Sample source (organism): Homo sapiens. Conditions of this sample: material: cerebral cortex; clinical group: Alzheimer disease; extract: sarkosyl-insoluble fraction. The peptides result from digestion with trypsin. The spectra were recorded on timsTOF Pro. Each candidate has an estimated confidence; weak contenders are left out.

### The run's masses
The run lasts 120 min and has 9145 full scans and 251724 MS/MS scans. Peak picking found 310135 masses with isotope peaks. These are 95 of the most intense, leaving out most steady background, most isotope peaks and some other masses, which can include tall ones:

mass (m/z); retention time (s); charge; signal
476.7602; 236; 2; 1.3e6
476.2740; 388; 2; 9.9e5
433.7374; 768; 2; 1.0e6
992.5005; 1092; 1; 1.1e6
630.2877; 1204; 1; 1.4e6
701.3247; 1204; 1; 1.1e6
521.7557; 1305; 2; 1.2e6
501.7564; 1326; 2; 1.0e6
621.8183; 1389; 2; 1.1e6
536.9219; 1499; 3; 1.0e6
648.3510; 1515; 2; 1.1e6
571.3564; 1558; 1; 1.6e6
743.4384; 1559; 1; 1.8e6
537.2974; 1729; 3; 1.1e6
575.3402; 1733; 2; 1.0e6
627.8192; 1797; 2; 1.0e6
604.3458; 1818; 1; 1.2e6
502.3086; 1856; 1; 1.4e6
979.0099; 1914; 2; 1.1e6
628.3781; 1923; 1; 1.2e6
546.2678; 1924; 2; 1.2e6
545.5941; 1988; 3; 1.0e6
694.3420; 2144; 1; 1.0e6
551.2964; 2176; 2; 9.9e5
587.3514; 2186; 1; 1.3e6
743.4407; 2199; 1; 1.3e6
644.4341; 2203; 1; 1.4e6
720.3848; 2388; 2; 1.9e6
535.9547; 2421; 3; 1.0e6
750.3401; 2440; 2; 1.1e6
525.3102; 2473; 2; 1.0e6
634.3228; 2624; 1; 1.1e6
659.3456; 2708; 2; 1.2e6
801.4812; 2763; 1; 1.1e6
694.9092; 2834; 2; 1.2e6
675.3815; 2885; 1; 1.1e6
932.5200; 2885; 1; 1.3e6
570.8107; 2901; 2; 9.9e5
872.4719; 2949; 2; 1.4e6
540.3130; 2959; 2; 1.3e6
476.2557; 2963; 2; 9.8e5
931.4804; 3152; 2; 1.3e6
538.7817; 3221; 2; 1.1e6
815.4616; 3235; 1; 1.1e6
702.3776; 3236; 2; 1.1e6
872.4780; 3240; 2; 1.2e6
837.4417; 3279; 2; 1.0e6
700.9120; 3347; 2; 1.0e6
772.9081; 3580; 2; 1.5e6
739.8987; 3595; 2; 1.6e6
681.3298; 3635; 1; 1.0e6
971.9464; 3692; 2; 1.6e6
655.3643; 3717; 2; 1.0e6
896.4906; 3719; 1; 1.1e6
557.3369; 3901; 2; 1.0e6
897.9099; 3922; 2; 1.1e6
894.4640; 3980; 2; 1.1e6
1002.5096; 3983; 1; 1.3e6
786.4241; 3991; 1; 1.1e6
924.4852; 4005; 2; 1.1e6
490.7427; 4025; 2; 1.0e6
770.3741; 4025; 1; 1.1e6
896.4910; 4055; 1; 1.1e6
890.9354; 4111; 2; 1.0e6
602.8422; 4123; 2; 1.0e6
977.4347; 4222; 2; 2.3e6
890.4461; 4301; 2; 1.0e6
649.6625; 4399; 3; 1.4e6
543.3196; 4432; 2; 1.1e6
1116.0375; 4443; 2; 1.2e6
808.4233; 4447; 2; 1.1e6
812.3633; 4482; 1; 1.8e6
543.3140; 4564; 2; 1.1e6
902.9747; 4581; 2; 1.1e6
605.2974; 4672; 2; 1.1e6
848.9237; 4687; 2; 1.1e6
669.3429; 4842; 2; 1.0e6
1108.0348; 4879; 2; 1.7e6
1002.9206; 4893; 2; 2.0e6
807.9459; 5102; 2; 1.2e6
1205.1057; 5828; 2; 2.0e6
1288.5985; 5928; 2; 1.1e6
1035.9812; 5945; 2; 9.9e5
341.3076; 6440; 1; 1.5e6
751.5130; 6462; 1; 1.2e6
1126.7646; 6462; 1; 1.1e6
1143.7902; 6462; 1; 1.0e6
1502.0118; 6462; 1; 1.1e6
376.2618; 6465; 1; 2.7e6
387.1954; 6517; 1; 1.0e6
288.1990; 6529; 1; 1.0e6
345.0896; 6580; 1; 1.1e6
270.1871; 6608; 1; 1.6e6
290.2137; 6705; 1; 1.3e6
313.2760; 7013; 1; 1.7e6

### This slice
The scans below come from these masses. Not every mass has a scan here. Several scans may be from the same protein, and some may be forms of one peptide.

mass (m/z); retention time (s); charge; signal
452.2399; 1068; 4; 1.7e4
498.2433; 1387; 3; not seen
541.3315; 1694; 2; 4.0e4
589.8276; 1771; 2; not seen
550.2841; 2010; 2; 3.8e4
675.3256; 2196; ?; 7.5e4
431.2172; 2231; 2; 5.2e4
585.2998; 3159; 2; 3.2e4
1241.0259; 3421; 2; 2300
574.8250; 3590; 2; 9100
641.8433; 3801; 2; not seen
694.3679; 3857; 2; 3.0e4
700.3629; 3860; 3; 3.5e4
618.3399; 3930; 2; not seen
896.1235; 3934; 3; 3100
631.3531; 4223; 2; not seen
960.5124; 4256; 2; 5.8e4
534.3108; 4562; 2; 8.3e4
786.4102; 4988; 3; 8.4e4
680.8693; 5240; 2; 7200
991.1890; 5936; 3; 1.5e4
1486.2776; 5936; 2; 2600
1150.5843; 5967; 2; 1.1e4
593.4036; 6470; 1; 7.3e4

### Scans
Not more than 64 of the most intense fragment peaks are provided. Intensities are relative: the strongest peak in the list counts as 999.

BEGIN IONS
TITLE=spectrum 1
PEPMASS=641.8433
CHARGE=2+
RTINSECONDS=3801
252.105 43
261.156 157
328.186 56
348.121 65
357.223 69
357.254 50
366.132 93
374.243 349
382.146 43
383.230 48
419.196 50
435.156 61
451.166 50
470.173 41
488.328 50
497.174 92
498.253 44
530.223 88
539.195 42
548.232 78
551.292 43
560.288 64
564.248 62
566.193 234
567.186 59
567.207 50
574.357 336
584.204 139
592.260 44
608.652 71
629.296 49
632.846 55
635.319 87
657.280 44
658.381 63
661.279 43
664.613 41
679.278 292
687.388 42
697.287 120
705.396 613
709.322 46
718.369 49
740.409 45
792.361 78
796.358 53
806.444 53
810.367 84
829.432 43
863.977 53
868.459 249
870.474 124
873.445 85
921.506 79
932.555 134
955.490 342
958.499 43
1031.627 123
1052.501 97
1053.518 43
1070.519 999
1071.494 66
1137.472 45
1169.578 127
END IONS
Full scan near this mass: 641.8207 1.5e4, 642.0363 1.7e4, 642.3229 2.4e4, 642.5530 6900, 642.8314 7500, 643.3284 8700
Suggested sequence: LVDSYMSIINK (prob. 0.99)
Matched peaks: 261.156 y2+; 328.186 b3+; 348.121 int(DSY-H2O); 366.132 int(DSY); 374.243 y3+; 382.146 int(SYM); 497.174 int(DSYM); 574.357 y5+; 687.388 y6-H2O+; 705.396 y6+; 709.322 b6+; 796.358 b7+; 868.459 y7+; 955.490 y8+; 1052.501 y9-H2O+; 1070.519 y9+; 1169.578 y10+

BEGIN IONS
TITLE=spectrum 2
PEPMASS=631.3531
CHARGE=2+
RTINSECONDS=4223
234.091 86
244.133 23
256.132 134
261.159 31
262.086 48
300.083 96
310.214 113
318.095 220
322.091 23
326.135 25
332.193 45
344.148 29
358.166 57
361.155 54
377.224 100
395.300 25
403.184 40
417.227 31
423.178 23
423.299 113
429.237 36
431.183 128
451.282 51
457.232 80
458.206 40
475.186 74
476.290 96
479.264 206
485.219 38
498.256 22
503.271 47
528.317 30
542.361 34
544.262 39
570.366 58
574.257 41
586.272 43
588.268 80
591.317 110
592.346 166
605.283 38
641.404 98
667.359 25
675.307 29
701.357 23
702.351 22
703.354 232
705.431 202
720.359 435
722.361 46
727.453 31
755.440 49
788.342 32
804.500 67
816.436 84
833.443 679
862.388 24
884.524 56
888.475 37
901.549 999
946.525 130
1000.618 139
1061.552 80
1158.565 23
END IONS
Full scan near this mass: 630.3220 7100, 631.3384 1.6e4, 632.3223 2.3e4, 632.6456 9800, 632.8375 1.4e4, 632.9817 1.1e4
Suggested sequence: SC[Propionamide]VPVLIFANK (prob. 0.99)
Matched peaks: 234.091 a2+; 244.133 y2-NH3+; 261.159 y2+; 262.086 b2+; 310.214 int(PVL); 332.193 y3+; 361.155 b3+; 423.299 int(PVLI); 451.282 y8++; 458.206 b4+; 479.264 y4+; 570.366 int(PVLIF); 592.346 y5+; 641.404 int(PVLIFA); 705.431 y6+; 804.500 y7+; 884.524 y8-NH3+; 901.549 y8+; 1000.618 y9+

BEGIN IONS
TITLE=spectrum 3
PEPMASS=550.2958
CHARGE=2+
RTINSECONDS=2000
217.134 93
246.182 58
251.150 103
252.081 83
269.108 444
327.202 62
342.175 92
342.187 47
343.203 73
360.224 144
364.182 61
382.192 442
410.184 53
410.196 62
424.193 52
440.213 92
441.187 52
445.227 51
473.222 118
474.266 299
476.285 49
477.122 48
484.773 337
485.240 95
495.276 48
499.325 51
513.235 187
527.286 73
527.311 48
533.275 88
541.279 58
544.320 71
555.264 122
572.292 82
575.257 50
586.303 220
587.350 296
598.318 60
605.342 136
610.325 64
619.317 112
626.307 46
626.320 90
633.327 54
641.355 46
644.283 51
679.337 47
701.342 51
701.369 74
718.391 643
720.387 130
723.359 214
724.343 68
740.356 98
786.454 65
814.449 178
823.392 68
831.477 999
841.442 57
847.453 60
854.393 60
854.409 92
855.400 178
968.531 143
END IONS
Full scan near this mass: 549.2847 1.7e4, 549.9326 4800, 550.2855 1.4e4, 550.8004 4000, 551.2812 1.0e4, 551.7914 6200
Suggested sequence: MHLMINNVK (prob. 0.99)
Matched peaks: 246.182 y2+; 251.150 int(HL); 269.108 b2+; 342.175 int(INN); 343.203 y3-NH3+; 360.224 y3+; 364.182 b3-H2O+; 382.192 b3+; 474.266 y4+; 484.773 y8++; 485.240 a4+; 495.276 int(HLMI); 513.235 b4+; 541.279 precursor-H2O++; 587.350 y5+; 598.318 a5+; 626.320 b5+; 701.369 y6-NH3+; 718.391 y6+; 740.356 b6+; 814.449 y7-NH3+; 831.477 y7+; 854.393 b7+; 968.531 y8+

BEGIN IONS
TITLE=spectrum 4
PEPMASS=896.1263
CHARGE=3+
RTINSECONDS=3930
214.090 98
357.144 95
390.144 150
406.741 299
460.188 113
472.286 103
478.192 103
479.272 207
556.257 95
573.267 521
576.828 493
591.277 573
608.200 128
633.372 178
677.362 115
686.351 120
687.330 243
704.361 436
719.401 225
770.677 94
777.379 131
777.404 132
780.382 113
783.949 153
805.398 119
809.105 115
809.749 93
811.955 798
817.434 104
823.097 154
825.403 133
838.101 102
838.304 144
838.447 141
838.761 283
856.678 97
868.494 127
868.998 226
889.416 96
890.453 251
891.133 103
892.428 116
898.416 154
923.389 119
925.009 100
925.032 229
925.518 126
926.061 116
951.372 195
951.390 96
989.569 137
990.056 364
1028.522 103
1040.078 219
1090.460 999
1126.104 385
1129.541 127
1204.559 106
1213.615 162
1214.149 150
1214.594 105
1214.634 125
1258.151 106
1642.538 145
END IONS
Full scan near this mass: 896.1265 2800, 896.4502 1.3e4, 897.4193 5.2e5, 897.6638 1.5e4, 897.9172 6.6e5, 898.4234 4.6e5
Suggested sequence: SSSC[Propionamide]GDTELLGQATLPVGSPSRPLSR (prob. 0.90)
Matched peaks: 406.741 y7++; 472.286 y4+; 576.828 y11++; 608.200 b6+; 633.372 y12++; 719.401 y14++; 811.955 y16++; 838.101 y24+++; 838.304 b8+; 868.494 y17++; 868.998 y17++ isotope; 890.453 precursor-NH3+++; 925.032 y18++; 951.372 b9+; 989.569 y19++; 1040.078 y20++; 1126.104 y22++

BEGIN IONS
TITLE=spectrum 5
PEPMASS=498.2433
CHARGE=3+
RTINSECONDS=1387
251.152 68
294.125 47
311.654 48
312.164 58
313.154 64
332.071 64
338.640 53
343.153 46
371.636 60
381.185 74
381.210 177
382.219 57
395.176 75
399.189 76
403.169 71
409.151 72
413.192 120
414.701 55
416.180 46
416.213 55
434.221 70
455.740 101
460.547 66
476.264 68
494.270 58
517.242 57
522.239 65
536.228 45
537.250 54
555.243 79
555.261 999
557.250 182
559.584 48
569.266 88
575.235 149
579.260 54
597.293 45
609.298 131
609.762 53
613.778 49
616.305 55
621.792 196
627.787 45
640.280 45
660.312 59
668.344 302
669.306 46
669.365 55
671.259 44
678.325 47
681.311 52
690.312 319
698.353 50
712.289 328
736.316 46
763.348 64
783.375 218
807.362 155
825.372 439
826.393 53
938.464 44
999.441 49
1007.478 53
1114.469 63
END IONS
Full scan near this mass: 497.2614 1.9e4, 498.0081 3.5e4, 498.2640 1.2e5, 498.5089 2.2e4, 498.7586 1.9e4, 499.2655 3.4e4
Suggested sequence: LHKDDTDIC[Propionamide]FSK (prob. 0.99)
Matched peaks: 251.152 b2+; 381.185 int(HKD); 381.210 y3+; 409.151 int(C[Propionamide]FS); 413.192 b7++; 460.547 y11+++; 476.264 b4-H2O+; 494.270 b4+; 522.239 int(IC[Propionamide]FS); 537.250 y4-H2O+; 555.261 y4+; 609.298 b5+; 621.792 y10++; 668.344 y5+; 681.311 y11-H2O++; 690.312 y11++; 783.375 y6+; 807.362 b7-H2O+; 825.372 b7+; 938.464 b8+; 999.441 y8+; 1114.469 y9+

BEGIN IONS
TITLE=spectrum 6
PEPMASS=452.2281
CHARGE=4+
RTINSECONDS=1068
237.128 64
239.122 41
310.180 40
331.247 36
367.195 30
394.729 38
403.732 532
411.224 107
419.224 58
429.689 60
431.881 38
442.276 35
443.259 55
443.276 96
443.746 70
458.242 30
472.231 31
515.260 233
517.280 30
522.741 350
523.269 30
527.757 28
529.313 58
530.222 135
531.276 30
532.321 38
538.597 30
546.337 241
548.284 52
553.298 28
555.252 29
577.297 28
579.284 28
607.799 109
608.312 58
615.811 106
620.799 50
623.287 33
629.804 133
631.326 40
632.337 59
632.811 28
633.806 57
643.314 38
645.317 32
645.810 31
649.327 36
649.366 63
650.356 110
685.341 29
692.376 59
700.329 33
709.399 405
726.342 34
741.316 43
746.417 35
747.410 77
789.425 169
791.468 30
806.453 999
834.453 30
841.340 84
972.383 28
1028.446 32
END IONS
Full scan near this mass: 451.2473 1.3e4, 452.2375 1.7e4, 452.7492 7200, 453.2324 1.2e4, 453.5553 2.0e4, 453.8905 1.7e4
Suggested sequence: SVGRDEREDITHTYK (prob. 0.90)
Matched peaks: 310.180 y2+; 411.224 y3+; 515.260 b5+; 522.741 b9++; 548.284 y4+; 579.284 b10++; 620.799 b11-H2O++; 629.804 b11++; 631.326 y5-H2O+; 649.327 y5+

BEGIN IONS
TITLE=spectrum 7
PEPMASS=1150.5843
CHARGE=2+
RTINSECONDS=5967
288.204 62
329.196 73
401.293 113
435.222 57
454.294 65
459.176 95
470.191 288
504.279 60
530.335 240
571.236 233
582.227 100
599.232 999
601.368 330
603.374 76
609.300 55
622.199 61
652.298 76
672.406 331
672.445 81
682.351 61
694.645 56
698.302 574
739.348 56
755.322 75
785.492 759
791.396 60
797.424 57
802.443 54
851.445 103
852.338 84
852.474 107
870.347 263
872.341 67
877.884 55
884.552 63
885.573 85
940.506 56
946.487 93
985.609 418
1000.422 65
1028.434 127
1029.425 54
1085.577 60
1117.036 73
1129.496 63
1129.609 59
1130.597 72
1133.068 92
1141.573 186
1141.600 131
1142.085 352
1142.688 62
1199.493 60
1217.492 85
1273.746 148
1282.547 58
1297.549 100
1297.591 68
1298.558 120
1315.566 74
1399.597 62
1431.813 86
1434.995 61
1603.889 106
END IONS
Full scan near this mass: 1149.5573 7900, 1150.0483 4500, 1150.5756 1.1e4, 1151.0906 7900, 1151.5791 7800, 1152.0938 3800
Suggested sequence: unassigned

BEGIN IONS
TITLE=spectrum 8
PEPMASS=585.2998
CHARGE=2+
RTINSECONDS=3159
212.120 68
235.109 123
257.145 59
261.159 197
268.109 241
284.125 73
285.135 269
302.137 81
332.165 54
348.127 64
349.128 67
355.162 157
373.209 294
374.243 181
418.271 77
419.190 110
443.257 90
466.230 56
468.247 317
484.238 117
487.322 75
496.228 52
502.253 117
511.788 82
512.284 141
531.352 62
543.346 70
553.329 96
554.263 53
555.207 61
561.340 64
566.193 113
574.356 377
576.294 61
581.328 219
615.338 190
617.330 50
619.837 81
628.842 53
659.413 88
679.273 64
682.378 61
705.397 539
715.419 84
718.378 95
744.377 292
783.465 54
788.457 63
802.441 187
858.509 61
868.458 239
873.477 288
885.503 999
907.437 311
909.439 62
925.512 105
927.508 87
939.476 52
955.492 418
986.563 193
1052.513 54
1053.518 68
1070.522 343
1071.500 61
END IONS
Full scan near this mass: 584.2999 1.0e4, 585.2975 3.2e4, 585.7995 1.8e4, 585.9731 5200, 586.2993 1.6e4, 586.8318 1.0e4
Against scan 1, the neutral mass is about 113.09 Da lighter. The peaks in common include that scan's y2+, y3+, y5+, y6+, y7+, y8+ and y9+.
Suggested sequence: VDSYMSIINK (prob. 0.99)
Matched peaks: 261.159 y2+; 284.125 b3-H2O+; 302.137 b3+; 332.165 int(MSI); 374.243 y3+; 487.322 y4+; 574.356 y5+; 576.294 precursor-H2O++; 705.397 y6+; 868.458 y7+; 909.439 b8+; 955.492 y8+; 1052.513 y9-H2O+; 1053.518 y9-H2O+ isotope; 1070.522 y9+

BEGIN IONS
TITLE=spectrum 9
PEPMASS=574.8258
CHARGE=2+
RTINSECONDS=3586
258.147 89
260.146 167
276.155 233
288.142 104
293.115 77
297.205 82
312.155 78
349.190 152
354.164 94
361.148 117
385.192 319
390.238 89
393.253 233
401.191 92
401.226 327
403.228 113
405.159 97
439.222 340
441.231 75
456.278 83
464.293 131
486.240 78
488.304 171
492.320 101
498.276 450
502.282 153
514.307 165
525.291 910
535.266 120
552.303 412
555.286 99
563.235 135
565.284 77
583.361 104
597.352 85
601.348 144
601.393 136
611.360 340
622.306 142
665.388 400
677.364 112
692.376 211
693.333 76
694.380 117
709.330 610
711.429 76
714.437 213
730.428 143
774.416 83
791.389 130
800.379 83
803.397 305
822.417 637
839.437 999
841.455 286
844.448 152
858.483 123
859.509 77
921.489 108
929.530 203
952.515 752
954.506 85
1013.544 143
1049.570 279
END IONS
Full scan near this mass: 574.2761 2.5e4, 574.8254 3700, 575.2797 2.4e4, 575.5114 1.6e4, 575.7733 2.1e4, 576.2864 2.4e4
Suggested sequence: VPLC[Propionamide]ILYEK (prob. 0.99)
Matched peaks: 258.147 y2-H2O+; 276.155 y2+; 385.192 int(PLC[Propionamide]); 390.238 int(ILY); 401.226 int(LC[Propionamide]I); 439.222 y3+; 498.276 int(PLC[Propionamide]I); 514.307 int(LC[Propionamide]IL); 525.291 y8++; 552.303 y4+; 597.352 b5+; 611.360 int(PLC[Propionamide]IL); 665.388 y5+; 822.417 y6-NH3+; 839.437 y6+; 952.515 y7+; 1049.570 y8+

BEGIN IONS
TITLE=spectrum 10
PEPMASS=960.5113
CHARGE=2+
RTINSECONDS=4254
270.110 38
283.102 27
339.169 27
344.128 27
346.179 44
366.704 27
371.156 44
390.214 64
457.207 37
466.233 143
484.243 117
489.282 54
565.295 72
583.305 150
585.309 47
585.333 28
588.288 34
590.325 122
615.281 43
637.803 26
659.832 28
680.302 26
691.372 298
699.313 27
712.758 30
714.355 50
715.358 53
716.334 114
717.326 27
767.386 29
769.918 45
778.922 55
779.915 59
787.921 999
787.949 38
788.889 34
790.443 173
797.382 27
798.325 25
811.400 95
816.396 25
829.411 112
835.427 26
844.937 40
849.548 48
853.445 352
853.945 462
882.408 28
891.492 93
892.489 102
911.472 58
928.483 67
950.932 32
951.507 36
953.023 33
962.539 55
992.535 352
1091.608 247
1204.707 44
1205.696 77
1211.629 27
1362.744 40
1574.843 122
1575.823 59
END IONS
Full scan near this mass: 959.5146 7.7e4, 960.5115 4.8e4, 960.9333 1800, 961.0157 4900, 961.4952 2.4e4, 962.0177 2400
Suggested sequence: TIMPDGTIVTTVTTVQSR (prob. 0.99)
Matched peaks: 270.110 int(PDG); 344.128 int(MPD); 346.179 b3+; 371.156 int(PDGT); 390.214 y3+; 484.243 int(PDGTI); 489.282 y4+; 590.325 y5+; 615.281 b6+; 691.372 y6+; 716.334 b7+; 778.922 y15-H2O++; 787.921 y15++; 790.443 y7+; 811.400 b8-H2O+; 829.411 b8+; 844.937 y16-NH3++; 853.445 y16++; 853.945 y16++ isotope; 891.492 y8+; 892.489 y8+ isotope; 928.483 b9+; 951.507 precursor-H2O++; 992.535 y9+; 1091.608 y10+; 1204.707 y11+; 1211.629 b12-H2O+; 1362.744 y13+; 1574.843 y15+

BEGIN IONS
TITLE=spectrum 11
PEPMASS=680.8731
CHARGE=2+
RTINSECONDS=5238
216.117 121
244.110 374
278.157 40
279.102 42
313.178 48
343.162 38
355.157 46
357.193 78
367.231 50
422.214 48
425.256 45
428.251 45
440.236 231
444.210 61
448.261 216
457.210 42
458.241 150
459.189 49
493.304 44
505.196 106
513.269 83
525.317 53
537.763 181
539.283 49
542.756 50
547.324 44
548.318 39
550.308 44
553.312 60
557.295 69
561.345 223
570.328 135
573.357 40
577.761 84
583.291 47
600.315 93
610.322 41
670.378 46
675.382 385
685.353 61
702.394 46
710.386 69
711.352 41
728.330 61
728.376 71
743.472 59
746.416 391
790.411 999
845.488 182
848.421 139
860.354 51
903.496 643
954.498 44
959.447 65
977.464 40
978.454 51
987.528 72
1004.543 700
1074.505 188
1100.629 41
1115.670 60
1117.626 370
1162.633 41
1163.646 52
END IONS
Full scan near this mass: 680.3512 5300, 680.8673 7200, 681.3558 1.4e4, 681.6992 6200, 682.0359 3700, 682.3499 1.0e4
Suggested sequence: GWLTIS[Formyl]NIGIMK (prob. 0.90)
Matched peaks: 216.117 a2+; 244.110 b2+; 278.157 y2+; 343.162 int(IS[Formyl]N); 357.193 b3+; 440.236 b4-H2O+; 444.210 int(TIS[Formyl]N); 448.261 y4+; 458.241 b4+; 550.308 y10-H2O++; 553.312 b5-H2O+; 561.345 y5+; 675.382 y6+; 790.411 y7+; 903.496 y8+; 987.528 y9-NH3+; 1004.543 y9+; 1117.626 y10+

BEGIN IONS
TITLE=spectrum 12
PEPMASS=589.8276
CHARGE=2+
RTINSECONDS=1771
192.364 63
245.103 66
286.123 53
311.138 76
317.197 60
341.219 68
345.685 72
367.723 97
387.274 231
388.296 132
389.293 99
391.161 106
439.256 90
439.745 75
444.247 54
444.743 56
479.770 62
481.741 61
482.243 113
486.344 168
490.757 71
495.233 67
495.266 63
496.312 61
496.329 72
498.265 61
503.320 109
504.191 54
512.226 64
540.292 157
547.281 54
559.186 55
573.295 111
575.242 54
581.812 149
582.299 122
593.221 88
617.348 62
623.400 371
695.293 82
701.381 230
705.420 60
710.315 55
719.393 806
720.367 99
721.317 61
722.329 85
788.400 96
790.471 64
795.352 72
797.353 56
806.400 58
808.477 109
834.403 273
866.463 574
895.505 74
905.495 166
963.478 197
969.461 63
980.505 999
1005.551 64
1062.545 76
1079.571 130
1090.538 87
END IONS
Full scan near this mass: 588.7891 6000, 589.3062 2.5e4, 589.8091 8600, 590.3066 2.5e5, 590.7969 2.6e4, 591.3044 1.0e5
Suggested sequence: VVNFESDKLK (prob. 0.99)
Matched peaks: 388.296 y3+; 391.161 int(NFE); 444.247 int(SDKL); 482.243 y8-NH3++; 490.757 y8++; 503.320 y4+; 540.292 y9++; 701.381 y6-H2O+; 719.393 y6+; 866.463 y7+; 963.478 y8-NH3+; 980.505 y8+; 1062.545 y9-NH3+; 1079.571 y9+

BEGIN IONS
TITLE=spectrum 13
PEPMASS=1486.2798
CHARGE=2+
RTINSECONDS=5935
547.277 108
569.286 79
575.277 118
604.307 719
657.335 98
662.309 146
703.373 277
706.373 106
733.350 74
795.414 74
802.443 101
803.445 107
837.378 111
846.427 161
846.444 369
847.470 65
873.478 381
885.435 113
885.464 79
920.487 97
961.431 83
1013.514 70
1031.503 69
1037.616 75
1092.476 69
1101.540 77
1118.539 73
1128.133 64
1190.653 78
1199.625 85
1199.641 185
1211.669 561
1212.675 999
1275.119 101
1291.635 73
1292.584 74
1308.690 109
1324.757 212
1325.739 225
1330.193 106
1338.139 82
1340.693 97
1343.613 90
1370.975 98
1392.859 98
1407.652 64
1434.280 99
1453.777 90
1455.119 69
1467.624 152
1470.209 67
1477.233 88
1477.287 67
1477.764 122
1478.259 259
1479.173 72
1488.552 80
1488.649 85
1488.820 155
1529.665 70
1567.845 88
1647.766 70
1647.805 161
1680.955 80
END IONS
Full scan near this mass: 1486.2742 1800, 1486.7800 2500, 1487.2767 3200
Suggested sequence: LQDAFSALGQSC[Propionamide]LLELPQIAVVGGQSAGK (prob. 0.99)
Matched peaks: 547.277 y6+; 575.277 b5+; 604.307 y7+; 662.309 b6+; 703.373 y8+; 733.350 b7+; 802.443 y9+; 846.444 b8+; 873.478 y10+; 885.435 b9-H2O+; 1013.514 b10-H2O+; 1031.503 b10+; 1101.540 b11-NH3+; 1118.539 b11+; 1190.653 y24-NH3++; 1211.669 y13+; 1292.584 b12+; 1324.757 y14+; 1453.777 y15+; 1477.287 precursor-H2O++; 1477.764 precursor-NH3++; 1478.259 precursor-NH3++ isotope; 1647.805 b15+

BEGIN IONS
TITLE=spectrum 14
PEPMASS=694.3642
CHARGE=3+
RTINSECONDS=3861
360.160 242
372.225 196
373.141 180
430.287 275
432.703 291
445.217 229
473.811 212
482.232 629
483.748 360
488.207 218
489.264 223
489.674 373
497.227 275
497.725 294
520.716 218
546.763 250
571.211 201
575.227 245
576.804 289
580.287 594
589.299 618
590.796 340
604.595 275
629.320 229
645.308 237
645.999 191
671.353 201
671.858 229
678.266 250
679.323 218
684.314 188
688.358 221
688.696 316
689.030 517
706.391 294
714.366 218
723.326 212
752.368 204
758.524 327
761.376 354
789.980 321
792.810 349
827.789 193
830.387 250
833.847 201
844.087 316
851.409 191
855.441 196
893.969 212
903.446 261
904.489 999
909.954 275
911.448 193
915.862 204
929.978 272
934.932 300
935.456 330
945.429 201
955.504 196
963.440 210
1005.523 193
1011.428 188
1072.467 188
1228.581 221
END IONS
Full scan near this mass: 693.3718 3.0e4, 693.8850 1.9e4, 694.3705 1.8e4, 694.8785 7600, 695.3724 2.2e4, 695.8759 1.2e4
Suggested sequence: unidentified

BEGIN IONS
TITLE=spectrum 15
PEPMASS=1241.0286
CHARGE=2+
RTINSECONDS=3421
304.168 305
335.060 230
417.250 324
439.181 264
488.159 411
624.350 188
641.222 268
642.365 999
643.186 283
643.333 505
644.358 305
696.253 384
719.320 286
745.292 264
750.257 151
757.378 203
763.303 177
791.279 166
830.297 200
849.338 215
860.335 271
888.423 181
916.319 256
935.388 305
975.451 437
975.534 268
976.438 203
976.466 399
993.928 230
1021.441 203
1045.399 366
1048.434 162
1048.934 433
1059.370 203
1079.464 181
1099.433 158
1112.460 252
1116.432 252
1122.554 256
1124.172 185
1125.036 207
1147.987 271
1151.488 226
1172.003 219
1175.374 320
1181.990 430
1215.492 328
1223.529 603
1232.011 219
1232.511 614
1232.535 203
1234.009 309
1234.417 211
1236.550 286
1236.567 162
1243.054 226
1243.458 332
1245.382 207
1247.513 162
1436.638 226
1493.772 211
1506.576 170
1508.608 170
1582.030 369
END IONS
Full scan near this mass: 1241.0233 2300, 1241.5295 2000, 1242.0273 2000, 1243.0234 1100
Suggested sequence: SVAENDEN[Deamidated]GQAENFSMDPQLER (prob. 0.85); else SVAEN[Deamidated]DENGQAENFSMDPQLER (prob. 0.05)
The site of the modification is ambiguous.
Matched peaks for the leading candidate: 417.250 y3+; 488.159 int(ENDE); 624.350 y5-H2O+; 642.365 y5+; 745.292 b7+; 757.378 y6+; 860.335 b8+; 888.423 y7+; 975.451 y8+; 1045.399 b10+; 1099.433 b11-NH3+; 1112.460 y19++; 1116.432 b11+; 1147.987 y20++; 1232.011 precursor-H2O++; 1232.511 precursor-NH3++; 1236.567 y10+; 1436.638 y12+; 1506.576 b14+

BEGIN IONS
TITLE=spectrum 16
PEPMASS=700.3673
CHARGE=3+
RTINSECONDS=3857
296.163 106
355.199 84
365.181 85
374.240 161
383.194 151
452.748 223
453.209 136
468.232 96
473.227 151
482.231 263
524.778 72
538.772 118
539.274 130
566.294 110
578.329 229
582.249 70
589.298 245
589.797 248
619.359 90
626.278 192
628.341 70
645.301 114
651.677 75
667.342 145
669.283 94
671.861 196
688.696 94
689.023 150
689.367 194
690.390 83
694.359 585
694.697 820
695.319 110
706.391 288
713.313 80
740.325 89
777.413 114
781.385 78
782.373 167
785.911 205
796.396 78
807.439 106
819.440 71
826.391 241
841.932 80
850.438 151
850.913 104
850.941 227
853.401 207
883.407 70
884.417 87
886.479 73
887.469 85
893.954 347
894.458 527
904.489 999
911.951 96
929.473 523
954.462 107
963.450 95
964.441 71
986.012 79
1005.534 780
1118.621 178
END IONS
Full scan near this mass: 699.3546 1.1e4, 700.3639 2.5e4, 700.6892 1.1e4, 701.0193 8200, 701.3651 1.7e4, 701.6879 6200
Suggested sequence: QLASEDISHITPTQGFNIK (prob. 0.99)
Matched peaks: 296.163 b3-NH3+; 374.240 y3+; 383.194 b4-NH3+; 452.748 y8++; 453.209 int(DISH); 482.231 b9-H2O++; 538.772 b10-H2O++; 539.274 b10-H2O++ isotope; 578.329 y5+; 589.298 b11-H2O++; 589.797 b11-H2O++ isotope; 626.278 b6-H2O+; 628.341 y11++; 645.301 int(PTQGFN); 671.861 y12++; 689.367 y6-NH3+; 694.359 precursor-H2O+++; 694.697 precursor-NH3+++; 706.391 y6+; 781.385 b15-NH3++; 785.911 y14++; 807.439 y7+; 826.391 b8-H2O+; 841.932 y15-NH3++; 850.438 y15++; 850.941 y15++ isotope; 886.479 y8-H2O+; 887.469 y8-NH3+; 893.954 y16++; 894.458 y16++ isotope; 904.489 y8+; 929.473 y17++; 963.450 b9-H2O+; 964.441 b9-NH3+; 986.012 y18++; 1005.534 y9+; 1118.621 y10+

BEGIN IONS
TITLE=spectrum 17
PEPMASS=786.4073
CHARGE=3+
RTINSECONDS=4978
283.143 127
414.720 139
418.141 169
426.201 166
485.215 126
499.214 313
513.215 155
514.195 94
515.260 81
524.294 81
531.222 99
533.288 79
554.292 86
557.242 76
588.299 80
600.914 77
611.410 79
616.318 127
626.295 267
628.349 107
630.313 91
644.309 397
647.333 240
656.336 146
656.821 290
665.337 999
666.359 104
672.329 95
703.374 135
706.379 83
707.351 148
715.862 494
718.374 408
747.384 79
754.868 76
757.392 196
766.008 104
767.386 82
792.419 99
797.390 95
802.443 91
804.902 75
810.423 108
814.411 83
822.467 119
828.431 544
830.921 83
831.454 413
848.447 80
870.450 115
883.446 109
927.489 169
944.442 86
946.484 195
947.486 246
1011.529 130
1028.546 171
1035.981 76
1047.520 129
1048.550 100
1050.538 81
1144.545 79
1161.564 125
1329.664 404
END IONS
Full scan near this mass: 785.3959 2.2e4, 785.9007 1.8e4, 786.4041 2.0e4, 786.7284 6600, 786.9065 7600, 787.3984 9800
Suggested sequence: ENC[Propionamide]LILAVTPANTDLANSDALK (prob. 0.99)
Matched peaks: 283.143 int(PAN); 418.141 b3+; 499.214 int(PANTD); 513.215 b4-H2O+; 514.195 b4-NH3+; 515.260 y10-H2O++; 531.222 b4+; 533.288 y5+; 626.295 b5-H2O+; 630.313 y6-NH3+; 644.309 b5+; 647.333 y6+; 656.336 y13-H2O++; 656.821 y13-NH3++; 665.337 y13++; 707.351 y14-NH3++; 715.862 y14++; 718.374 y7+; 757.392 b6+; 810.423 b7-H2O+; 828.431 b7+; 831.454 y8+; 848.447 y17-H2O++; 927.489 b8+; 946.484 y9+; 1011.529 b9-NH3+; 1028.546 b9+; 1047.520 y10+; 1048.550 y20-H2O++; 1144.545 y11-NH3+; 1161.564 y11+; 1329.664 y13+

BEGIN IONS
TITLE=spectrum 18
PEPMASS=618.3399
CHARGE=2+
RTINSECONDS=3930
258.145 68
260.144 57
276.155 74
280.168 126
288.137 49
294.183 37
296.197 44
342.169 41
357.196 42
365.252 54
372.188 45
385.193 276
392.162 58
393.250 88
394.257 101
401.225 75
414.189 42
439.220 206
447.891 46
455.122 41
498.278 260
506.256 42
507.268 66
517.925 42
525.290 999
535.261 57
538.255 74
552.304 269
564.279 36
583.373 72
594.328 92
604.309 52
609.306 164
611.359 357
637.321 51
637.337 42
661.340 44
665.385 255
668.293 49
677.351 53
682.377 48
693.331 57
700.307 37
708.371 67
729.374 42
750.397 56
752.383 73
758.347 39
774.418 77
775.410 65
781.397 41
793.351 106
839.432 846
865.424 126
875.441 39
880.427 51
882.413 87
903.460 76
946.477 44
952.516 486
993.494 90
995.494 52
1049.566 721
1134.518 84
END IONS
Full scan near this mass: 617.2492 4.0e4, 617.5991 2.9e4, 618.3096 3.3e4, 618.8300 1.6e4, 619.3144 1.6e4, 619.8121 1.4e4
Compared with scan 9, the neutral mass is about 87.03 Da heavier. Shared peaks include scan 9's y2+, y3+, y4+, y5+, y6+, y7+, y8+ and y8++.
Suggested sequence: SVPLC[Propionamide]ILYEK (prob. 0.99)
Matched peaks: 258.145 y2-H2O+; 260.144 int(LC[Propionamide]-CO); 276.155 y2+; 288.137 int(LC[Propionamide]); 385.193 int(PLC[Propionamide]); 401.225 int(LC[Propionamide]I); 439.220 y3+; 498.278 int(PLC[Propionamide]I); 525.290 y8++; 552.304 y4+; 611.359 int(PLC[Propionamide]IL); 665.385 y5+; 774.418 int(PLC[Propionamide]ILY); 839.432 y6+; 952.516 y7+; 1049.566 y8+

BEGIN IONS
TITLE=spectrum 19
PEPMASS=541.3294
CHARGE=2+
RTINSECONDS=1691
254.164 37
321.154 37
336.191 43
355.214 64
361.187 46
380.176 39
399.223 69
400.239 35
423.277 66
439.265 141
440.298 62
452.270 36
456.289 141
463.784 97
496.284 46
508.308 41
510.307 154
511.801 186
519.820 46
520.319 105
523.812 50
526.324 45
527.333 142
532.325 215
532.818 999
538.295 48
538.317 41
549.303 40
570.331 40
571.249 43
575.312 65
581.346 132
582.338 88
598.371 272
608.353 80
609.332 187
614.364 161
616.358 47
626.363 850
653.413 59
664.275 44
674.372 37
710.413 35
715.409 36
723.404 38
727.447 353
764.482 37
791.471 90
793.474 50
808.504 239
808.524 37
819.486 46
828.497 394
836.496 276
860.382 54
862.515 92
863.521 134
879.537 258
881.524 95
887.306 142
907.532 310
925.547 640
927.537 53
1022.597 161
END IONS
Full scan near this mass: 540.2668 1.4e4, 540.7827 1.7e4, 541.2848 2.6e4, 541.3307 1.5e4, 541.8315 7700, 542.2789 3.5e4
Suggested sequence: RPTLSAPLAR (prob. 0.99)
Matched peaks: 254.164 b2+; 355.214 b3+; 399.223 int(PTLS); 439.265 y4-NH3+; 456.289 y4+; 510.307 y5-NH3+; 527.333 y5+; 532.325 precursor-H2O++; 532.818 precursor-NH3++; 538.295 b5-NH3+; 598.371 a6+; 608.353 b6-H2O+; 609.332 b6-NH3+; 614.364 y6+; 626.363 b6+; 710.413 y7-NH3+; 723.404 b7+; 727.447 y7+; 808.504 a8+; 819.486 b8-NH3+; 828.497 y8+; 836.496 b8+; 879.537 a9+; 907.532 b9+; 925.547 y9+

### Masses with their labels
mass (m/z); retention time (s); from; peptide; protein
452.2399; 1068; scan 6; SVGRDEREDITHTYK; TGM2
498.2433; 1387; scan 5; LHKDDTDIC[Propionamide]FSK; RASGRF2
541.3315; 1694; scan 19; RPTLSAPLAR; DNM3
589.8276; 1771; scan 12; VVNFESDKLK; TGM2
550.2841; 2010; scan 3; MHLMINNVK; DNM3
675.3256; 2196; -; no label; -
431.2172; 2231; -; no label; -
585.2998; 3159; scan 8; VDSYMSIINK; DNM3
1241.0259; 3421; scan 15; SVAENDEN[Deamidated]GQAENFSMDPQLER (site uncertain); DNM3
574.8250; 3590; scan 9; VPLC[Propionamide]ILYEK; TGM2
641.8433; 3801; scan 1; LVDSYMSIINK; DNM3
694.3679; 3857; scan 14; no label; -
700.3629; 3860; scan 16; QLASEDISHITPTQGFNIK; ARL3
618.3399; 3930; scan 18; SVPLC[Propionamide]ILYEK; TGM2
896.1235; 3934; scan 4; SSSC[Propionamide]GDTELLGQATLPVGSPSRPLSR; C2CD2L
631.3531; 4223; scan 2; SC[Propionamide]VPVLIFANK; ARL3
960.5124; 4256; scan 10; TIMPDGTIVTTVTTVQSR; C2CD2L
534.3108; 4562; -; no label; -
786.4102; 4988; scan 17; ENC[Propionamide]LILAVTPANTDLANSDALK; DNM3
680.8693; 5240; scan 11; GWLTIS[Formyl]NIGIMK; DNM3
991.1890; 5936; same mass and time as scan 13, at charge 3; LQDAFSALGQSC[Propionamide]LLELPQIAVVGGQSAGK; DNM3
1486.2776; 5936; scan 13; LQDAFSALGQSC[Propionamide]LLELPQIAVVGGQSAGK; DNM3
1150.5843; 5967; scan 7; no label; -
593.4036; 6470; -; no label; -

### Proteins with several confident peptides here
- Scans 1, 3, 8, 11, 13, 15, 17 and 19: 8 peptides of Dynamin-3 (DNM3, Q9UQ16). These scans cover residues 16-44, 167-188, 530-541, 636-657, 665-675, 686-694 and 779-788 of its 869 residues.
- Scans 2 and 16: 2 peptides of ADP-ribosylation factor-like protein 3 (ARL3, P36405). These scans cover residues 36-54 and 117-127 of its 182 residues.
- Scans 4 and 10: 2 peptides of Phospholipid transfer protein C2CD2L (C2CD2L, O14523). These scans cover residues 356-381 and 438-455 of its 706 residues.
- Scans 6, 9, 12 and 18: 4 peptides of Protein-glutamine gamma-glutamyltransferase 2 (TGM2, P21980). These scans cover residues 430-444, 541-550 and 665-674 of its 687 residues.